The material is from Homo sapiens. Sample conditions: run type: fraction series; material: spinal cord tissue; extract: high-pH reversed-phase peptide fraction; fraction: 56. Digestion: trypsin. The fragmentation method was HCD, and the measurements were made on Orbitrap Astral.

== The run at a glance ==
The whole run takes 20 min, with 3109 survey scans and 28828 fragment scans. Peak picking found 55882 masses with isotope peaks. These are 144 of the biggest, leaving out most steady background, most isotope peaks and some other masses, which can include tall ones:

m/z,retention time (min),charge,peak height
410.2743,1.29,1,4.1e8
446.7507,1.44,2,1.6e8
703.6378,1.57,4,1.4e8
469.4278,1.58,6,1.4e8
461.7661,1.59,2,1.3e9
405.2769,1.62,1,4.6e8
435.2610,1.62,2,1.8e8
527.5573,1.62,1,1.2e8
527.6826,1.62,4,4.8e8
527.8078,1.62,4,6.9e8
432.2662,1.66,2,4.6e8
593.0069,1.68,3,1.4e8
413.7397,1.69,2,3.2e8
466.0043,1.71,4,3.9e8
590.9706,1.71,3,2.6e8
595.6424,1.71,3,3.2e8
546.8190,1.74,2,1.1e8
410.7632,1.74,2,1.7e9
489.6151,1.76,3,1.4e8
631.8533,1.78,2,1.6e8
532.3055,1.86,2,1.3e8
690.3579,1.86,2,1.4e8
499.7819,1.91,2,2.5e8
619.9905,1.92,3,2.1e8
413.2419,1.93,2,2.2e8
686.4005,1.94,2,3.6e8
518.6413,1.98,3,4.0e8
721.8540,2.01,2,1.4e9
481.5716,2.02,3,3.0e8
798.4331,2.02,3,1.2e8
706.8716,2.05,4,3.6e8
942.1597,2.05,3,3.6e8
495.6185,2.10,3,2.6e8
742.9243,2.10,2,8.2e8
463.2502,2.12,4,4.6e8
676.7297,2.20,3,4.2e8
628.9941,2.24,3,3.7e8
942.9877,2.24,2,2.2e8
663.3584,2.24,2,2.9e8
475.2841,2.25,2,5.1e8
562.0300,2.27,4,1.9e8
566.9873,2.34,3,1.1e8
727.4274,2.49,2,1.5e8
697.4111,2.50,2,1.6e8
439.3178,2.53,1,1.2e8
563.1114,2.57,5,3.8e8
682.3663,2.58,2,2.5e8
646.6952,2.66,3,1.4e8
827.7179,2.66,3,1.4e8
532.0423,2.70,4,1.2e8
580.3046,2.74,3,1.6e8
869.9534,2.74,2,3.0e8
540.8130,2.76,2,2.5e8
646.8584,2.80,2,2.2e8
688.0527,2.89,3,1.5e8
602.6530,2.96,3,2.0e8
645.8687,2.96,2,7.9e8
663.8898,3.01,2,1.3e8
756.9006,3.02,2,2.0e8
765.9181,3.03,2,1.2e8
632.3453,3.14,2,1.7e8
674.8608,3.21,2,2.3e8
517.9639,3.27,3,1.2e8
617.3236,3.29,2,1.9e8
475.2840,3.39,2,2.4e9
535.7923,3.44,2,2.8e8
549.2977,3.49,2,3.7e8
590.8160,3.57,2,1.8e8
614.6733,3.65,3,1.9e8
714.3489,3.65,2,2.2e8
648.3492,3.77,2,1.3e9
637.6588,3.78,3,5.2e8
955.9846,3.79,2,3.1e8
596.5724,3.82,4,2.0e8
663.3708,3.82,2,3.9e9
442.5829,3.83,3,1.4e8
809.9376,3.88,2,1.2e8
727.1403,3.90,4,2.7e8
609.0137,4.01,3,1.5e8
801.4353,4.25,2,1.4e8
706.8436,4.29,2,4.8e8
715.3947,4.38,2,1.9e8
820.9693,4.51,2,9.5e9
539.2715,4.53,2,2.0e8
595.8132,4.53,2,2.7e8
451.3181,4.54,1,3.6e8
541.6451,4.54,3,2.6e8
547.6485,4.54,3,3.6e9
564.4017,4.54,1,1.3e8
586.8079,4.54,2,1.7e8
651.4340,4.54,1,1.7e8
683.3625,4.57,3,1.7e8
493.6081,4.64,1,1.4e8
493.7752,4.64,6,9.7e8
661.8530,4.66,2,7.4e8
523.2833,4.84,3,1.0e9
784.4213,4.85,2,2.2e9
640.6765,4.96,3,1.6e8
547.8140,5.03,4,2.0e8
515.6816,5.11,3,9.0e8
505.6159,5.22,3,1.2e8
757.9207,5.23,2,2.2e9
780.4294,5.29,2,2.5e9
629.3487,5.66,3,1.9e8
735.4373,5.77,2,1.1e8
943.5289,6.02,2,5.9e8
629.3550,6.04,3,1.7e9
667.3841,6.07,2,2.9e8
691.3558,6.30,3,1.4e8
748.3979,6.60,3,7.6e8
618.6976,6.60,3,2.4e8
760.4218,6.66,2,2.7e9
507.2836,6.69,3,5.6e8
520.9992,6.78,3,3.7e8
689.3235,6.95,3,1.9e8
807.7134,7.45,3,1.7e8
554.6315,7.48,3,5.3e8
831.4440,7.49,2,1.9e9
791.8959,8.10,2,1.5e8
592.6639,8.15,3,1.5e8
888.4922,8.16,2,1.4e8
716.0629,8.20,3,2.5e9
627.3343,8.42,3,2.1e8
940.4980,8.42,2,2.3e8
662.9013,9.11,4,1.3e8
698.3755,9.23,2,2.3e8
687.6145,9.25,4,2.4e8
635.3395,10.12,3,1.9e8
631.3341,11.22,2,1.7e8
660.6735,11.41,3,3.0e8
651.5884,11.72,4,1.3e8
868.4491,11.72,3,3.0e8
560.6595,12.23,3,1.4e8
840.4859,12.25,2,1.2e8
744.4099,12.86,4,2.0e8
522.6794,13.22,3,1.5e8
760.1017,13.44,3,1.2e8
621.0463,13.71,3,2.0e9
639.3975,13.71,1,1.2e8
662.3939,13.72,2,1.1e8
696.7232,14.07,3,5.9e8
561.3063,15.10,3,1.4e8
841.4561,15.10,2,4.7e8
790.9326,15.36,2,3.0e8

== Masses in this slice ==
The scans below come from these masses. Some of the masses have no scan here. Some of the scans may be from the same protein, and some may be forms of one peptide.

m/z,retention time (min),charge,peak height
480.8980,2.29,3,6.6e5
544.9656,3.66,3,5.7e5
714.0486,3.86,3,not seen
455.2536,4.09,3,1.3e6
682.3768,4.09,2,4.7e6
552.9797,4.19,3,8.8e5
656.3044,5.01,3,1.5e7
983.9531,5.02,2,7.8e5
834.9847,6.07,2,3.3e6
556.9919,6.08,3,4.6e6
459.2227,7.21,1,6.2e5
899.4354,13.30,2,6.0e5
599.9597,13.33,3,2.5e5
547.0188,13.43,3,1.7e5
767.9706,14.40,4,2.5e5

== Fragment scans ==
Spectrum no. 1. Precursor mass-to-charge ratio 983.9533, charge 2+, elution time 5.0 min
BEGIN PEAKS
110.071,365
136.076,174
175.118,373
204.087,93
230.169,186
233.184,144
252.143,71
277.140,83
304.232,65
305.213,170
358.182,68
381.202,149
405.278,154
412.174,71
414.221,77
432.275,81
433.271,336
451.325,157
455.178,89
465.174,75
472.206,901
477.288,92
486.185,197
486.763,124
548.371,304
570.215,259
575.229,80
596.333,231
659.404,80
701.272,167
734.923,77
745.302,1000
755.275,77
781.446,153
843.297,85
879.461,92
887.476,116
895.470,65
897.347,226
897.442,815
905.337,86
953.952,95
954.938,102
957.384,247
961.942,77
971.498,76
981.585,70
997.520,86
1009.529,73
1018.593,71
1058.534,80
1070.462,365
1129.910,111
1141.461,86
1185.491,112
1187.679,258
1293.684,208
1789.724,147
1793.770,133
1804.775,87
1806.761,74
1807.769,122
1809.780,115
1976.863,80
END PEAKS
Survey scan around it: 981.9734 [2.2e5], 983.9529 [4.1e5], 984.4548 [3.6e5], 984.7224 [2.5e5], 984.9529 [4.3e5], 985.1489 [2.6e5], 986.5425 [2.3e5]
Candidates, best first:
1) (tmtpro)-QYWDIPDGTDC(cam)HR (prob. 99%)
Labelled peaks: y1 175.118, y3 472.206, y6 745.302, y8 957.384, y9 1070.462, y10 1185.491, b1 433.271, b2 596.333, b4 897.442, y3-NH3 455.178, y7-NH3 843.297, a1 405.278, internal YWD 465.174, imm. H 110.071, imm. Y 136.076, whole tag 305.213

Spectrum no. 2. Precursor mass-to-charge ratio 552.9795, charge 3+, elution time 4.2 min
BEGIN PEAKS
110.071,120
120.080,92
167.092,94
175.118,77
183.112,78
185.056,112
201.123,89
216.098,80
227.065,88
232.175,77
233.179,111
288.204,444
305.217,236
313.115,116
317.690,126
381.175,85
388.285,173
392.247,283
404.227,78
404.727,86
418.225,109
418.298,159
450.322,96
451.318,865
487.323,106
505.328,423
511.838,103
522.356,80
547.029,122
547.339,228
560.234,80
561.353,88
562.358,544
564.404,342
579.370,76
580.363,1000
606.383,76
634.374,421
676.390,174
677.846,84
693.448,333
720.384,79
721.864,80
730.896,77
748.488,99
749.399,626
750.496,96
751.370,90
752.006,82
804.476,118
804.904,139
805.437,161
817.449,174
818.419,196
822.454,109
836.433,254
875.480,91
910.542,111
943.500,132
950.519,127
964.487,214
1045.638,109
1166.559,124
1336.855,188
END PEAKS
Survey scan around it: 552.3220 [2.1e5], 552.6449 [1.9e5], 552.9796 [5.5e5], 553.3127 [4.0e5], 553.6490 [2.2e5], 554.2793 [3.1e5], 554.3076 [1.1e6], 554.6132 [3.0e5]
Candidates, best first:
1) (tmtpro)-SLEDSQIEK(tmtpro) (prob. 99%)
Labelled peaks: y1 451.318, y2 580.363, y3 693.448, b1 392.247, b2 505.328, b3 634.374, b4 749.399, b5 836.433, b6 964.487, y2-H2O 562.358, y4-NH3 804.476, b2-H2O 487.323, b5-H2O 818.419, a3 606.383, internal SQ 216.098, whole tag 305.217

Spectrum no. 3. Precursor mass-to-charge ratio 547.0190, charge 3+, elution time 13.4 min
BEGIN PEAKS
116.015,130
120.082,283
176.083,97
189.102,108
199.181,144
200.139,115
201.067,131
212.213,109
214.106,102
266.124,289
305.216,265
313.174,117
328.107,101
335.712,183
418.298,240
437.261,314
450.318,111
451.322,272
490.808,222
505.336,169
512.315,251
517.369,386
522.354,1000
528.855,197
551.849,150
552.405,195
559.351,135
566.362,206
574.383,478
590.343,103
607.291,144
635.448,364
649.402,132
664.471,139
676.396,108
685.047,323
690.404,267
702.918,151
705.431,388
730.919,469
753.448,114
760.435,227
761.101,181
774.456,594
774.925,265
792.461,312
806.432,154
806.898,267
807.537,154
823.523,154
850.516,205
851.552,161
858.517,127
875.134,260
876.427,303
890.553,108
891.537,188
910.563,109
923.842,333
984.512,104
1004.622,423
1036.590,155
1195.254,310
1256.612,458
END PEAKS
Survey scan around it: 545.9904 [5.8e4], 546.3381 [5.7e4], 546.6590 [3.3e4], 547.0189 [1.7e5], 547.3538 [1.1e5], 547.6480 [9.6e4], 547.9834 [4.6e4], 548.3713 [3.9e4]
Candidates, best first:
1) (tmtpro)-LVGMSVLLAK(tmtpro) (prob. 99%)
Labelled peaks: y1 451.322, y2 522.354, y3 635.448, b1 418.298, b2 517.369, b3 574.383, b4 705.431, b5 792.461, b6 891.537, b7 1004.622, y2-NH3 505.336, b5-H2O 774.456, whole tag 305.216

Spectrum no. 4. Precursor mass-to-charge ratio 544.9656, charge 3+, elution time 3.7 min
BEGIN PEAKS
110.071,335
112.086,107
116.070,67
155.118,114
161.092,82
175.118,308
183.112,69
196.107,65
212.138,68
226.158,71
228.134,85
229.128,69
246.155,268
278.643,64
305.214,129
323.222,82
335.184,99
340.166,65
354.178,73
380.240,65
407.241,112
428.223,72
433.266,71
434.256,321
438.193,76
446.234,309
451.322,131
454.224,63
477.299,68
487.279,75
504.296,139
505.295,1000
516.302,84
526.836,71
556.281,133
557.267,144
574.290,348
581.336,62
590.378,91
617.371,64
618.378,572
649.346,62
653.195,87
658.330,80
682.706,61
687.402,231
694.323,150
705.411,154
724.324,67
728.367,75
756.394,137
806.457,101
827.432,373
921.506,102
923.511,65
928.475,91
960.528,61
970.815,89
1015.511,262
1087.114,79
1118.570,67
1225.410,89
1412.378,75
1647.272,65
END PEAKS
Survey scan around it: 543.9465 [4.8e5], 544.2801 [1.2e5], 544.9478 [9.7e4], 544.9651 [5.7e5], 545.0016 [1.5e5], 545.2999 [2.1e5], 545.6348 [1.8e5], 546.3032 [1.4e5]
Candidates, best first:
1) (tmtpro)-EALSTAT(-h2o)VQAAER (prob. 85%)
2) anything else (prob. 15%)
Labelled peaks: y1 175.118, y4 446.234, y5 574.290, y7 756.394, y8 827.432, y9 928.475, y10 1015.511, b1 434.256, b2 505.295, b3 618.378, b4 705.411, b5 806.457, b7 960.528, y4-H2O 428.223, y5-H2O 556.281, y5-NH3 557.267, y5-H2O++ 278.643, b2-H2O 487.279, b4-H2O 687.402, a2 477.299, a3 590.378, internal T(-h2o)V-CO 155.118, internal T(-h2o)V 183.112, internal VQ 228.134, imm. R-NH3 112.086, whole tag 305.214

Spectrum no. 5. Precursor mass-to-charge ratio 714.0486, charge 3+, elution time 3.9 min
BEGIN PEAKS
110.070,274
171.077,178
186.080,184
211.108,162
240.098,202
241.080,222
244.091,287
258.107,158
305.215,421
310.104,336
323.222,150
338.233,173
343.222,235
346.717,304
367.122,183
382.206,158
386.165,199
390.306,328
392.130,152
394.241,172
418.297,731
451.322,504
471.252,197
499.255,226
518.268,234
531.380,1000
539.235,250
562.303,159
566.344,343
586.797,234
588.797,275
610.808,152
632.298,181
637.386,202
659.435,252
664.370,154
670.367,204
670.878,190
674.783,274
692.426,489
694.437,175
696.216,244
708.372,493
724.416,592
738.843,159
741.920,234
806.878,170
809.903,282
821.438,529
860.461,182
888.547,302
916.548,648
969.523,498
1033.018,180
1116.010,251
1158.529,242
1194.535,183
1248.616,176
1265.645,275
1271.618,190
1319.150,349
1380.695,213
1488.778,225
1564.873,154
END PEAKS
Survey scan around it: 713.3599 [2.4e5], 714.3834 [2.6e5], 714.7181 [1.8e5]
Candidates, best first:
1) (tmtpro)-IIQQEQDQESADK(tmtpro) (prob. 99%)
Labelled peaks: y1 451.322, y2 566.344, y3 637.386, y4 724.416, b1 418.297, b2 531.380, b3 659.435, b5 916.548, a1 390.306, a5 888.547, parent-NH3+++ 708.372, internal QQE 386.165, whole tag 305.215

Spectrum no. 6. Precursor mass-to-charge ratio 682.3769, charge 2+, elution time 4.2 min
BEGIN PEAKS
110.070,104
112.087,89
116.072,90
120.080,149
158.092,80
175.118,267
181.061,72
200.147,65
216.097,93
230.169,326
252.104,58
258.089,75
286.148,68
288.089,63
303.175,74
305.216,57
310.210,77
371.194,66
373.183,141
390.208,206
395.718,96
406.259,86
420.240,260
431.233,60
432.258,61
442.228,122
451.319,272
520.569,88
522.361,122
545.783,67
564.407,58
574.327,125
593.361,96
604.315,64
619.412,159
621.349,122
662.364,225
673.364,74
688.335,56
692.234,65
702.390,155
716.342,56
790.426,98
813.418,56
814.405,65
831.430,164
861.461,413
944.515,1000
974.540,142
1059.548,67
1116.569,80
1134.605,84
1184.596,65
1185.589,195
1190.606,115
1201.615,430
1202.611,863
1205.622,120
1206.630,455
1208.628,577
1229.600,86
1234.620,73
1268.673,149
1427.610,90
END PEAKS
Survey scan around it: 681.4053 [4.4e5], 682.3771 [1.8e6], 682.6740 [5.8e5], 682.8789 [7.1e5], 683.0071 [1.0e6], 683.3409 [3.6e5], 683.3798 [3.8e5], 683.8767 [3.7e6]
Candidates, best first:
1) (tmtpro)-DLEQAISQR (prob. 99%)
Labelled peaks: y1 175.118, y2 303.175, y3 390.208, y5 574.327, y6 702.390, y7 831.430, y8 944.515, b1 420.240, b3 662.364, b4 790.426, b5 861.461, b6 974.540, y1-NH3 158.092, y2-NH3 286.148, y3-NH3 373.183, y7-H2O 813.418, y7-NH3 814.405, parent-H2O++ 673.364, internal LEQ 371.194, internal LEQA 442.228, imm. R-NH3 112.087, whole tag 305.216

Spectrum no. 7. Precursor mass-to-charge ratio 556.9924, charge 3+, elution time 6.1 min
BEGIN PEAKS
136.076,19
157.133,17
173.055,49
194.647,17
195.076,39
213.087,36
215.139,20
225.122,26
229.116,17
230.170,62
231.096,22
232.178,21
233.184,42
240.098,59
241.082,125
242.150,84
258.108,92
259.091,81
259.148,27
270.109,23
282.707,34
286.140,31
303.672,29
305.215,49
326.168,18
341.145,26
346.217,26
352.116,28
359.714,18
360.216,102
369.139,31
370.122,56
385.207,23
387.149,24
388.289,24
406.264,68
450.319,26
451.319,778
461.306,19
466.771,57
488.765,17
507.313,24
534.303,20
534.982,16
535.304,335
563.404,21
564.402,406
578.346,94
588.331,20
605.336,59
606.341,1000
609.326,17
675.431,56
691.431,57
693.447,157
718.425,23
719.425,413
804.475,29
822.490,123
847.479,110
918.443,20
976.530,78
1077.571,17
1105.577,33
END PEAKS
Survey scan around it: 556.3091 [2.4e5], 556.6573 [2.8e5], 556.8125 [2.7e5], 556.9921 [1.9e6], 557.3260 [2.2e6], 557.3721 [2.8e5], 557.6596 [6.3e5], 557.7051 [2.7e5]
Candidates, best first:
1) (tmtpro)-TEALQEELK(tmtpro) (prob. 99%)
Labelled peaks: y1 451.319, y2 564.402, y2++ 282.707, y3 693.447, y4 822.490, b1 406.264, b2 535.304, b3 606.341, b4 719.425, b5 847.479, b6 976.530, b7 1105.577, y3-H2O 675.431, y4-H2O 804.475, y5-H2O++ 466.771, b3-H2O 588.331, a2 507.313, a3 578.346, a4 691.431, a7 1077.571, internal EE-CO 231.096, internal QE-H2O 240.098, internal EE-H2O 241.082, internal LQ 242.150, internal QE 258.108, internal EE 259.091, internal QEE-H2O 369.139, internal QEE 387.149, whole tag 305.215

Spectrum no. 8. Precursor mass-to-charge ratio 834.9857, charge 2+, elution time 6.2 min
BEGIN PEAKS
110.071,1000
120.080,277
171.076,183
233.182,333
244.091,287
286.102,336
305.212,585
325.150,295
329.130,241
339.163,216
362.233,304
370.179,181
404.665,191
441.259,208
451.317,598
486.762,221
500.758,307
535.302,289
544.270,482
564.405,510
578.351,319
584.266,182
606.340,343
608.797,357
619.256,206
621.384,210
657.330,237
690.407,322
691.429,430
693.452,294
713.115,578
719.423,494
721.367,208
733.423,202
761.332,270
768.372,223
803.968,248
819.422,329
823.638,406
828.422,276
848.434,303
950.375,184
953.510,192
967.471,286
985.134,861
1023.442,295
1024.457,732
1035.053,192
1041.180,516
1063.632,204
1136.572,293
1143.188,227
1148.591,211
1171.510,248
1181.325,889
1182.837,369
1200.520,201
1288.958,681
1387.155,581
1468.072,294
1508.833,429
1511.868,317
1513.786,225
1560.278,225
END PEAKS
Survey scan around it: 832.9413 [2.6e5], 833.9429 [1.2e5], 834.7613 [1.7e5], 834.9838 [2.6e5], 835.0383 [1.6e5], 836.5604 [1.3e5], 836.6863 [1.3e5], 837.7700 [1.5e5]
The same neutral mass as scan 7, at another charge and at about the same time. Shared peaks include that scan's b2, b3, b4, y1, y2 and y3.
Candidates, best first:
1) (tmtpro)-TEALQEELK(tmtpro) (prob. 90%)
Labelled peaks: y1 451.317, y2 564.405, y3 693.452, y6 1063.632, b2 535.302, b3 606.340, b4 719.423, a3 578.351, a4 691.429, whole tag 305.212

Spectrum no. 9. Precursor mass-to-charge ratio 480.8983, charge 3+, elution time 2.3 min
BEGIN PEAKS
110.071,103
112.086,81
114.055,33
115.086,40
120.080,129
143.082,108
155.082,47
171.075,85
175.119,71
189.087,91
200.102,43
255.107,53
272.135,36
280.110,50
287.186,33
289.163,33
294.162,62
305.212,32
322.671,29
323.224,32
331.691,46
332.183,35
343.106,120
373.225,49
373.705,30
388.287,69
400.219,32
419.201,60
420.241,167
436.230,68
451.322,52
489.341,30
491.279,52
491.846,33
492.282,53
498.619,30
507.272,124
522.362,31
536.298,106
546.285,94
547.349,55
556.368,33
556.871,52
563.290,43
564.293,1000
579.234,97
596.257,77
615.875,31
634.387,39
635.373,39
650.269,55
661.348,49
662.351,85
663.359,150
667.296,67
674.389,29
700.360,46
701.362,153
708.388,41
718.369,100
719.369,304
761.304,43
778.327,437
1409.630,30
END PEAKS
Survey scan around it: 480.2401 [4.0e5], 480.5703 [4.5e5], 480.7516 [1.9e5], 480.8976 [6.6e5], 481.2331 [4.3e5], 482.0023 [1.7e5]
Candidates, best first: not identified

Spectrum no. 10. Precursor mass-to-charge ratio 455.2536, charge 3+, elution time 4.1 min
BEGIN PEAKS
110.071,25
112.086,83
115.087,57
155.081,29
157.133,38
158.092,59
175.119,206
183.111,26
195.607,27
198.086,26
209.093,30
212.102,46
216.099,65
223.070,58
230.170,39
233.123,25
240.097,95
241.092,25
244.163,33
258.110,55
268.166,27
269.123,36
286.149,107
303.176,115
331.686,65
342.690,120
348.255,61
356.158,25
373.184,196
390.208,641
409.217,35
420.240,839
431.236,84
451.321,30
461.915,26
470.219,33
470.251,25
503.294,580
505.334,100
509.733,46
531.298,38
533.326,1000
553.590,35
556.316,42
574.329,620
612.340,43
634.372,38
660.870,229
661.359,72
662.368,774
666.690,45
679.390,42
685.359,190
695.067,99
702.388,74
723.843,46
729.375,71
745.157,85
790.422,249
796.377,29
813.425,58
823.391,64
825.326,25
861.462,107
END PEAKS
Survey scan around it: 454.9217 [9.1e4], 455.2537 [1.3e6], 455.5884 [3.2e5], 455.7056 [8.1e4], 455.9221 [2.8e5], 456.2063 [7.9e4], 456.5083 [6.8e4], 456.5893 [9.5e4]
The same neutral mass as scan 6, at another charge and at about the same time. Shared peaks include scan 6's b3, b4, b5, y1, y2, y3, y5 and y6.
Candidates, best first:
1) (tmtpro)-DLEQAISQR (prob. 99%)
Labelled peaks: y1 175.119, y2 303.176, y3 390.208, y3++ 195.607, y4 503.294, y5 574.329, y6 702.388, b1 420.240, b2 533.326, b3 662.368, b4 790.422, b5 861.462, y1-NH3 158.092, y2-NH3 286.149, y3-NH3 373.184, y5-H2O 556.316, y6-NH3 685.359, y6-H2O++ 342.690, y7-H2O 813.425, a2 505.334, a3 634.372, internal SQ-H2O 198.086, internal SQ 216.099, internal EQ-H2O 240.097, internal EQ 258.110, imm. R-NH3 112.086

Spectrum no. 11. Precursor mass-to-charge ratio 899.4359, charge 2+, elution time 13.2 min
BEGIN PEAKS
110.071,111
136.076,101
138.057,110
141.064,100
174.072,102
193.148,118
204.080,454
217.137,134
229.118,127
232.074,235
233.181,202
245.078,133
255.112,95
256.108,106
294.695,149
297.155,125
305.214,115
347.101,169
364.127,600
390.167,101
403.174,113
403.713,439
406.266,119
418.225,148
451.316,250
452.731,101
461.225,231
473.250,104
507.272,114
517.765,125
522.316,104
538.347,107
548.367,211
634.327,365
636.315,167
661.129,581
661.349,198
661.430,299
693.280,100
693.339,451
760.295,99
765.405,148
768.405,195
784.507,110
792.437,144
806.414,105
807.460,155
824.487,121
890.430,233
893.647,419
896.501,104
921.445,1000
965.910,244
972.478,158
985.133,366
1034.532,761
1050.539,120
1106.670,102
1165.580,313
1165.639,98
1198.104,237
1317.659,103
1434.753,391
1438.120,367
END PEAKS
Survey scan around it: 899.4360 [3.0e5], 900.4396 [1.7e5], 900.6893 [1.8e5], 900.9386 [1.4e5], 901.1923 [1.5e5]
Candidates, best first:
1) (tmtpro)-DSEGIDIMLGVC(cam)AN (prob. 99%)
Labelled peaks: y3 364.127, b2 507.272, b3 636.315, b4 693.339, b5 806.414, b6 921.445, b7 1034.532, b8 1165.580, b11 1434.753, y3-NH3 347.101, b10-H2O 1317.659, parent-H2O++ 890.430, whole tag 305.214

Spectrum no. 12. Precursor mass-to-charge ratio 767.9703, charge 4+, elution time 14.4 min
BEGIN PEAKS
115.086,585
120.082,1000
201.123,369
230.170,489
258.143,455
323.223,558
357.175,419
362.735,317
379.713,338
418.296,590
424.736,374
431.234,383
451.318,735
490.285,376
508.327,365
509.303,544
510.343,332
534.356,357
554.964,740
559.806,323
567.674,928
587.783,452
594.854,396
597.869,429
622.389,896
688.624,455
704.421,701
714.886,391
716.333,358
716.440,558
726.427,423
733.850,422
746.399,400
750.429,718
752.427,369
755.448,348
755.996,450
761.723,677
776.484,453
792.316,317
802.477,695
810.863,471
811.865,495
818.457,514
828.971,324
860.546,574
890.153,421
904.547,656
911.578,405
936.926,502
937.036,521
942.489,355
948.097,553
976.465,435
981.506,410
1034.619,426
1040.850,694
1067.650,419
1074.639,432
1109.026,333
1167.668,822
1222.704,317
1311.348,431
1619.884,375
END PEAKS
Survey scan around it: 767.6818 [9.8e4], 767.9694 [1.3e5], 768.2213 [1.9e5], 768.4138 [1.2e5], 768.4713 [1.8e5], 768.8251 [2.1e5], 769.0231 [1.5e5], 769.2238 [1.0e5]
Candidates, best first:
1) (tmtpro)-GFLR(cit)GVVGGVTGIITK(tmtpro)PVEGAK(tmtpro) (prob. 25%)
2) anything else (prob. 75%)
Labelled peaks: y1 451.318, y6 904.547, y12++ 911.578, y16++ 1067.650, b2 509.303, b3 622.389, b7 1034.619, b8-NH3 1074.639, imm. F 120.082

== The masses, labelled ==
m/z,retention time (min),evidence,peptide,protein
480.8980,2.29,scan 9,no label,-
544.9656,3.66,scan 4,(tmtpro)-EALSTAT(-h2o)VQAAER,VPS13C
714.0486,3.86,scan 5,(tmtpro)-IIQQEQDQESADK(tmtpro),OFD1
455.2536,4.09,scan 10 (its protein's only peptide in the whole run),(tmtpro)-DLEQAISQR,RELA (rests on one peptide)
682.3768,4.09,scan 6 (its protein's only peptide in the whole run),(tmtpro)-DLEQAISQR,RELA (rests on one peptide)
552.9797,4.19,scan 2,(tmtpro)-SLEDSQIEK(tmtpro),UQCRC1
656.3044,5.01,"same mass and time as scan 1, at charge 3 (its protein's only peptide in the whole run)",(tmtpro)-QYWDIPDGTDC(cam)HR,NDUFA11 (rests on one peptide)
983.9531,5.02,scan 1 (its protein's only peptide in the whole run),(tmtpro)-QYWDIPDGTDC(cam)HR,NDUFA11 (rests on one peptide)
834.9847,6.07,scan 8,(tmtpro)-TEALQEELK(tmtpro),MTCL3
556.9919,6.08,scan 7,(tmtpro)-TEALQEELK(tmtpro),MTCL3
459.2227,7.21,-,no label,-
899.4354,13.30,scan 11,(tmtpro)-DSEGIDIMLGVC(cam)AN,EPB41L1
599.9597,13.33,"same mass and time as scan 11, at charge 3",(tmtpro)-DSEGIDIMLGVC(cam)AN,EPB41L1
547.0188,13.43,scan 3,(tmtpro)-LVGMSVLLAK(tmtpro),VPS36
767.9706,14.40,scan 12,(tmtpro)-GFLR(cit)GVVGGVTGIITK(tmtpro)PVEGAK(tmtpro) (only a guess),"VPS13C, if the peptide is right"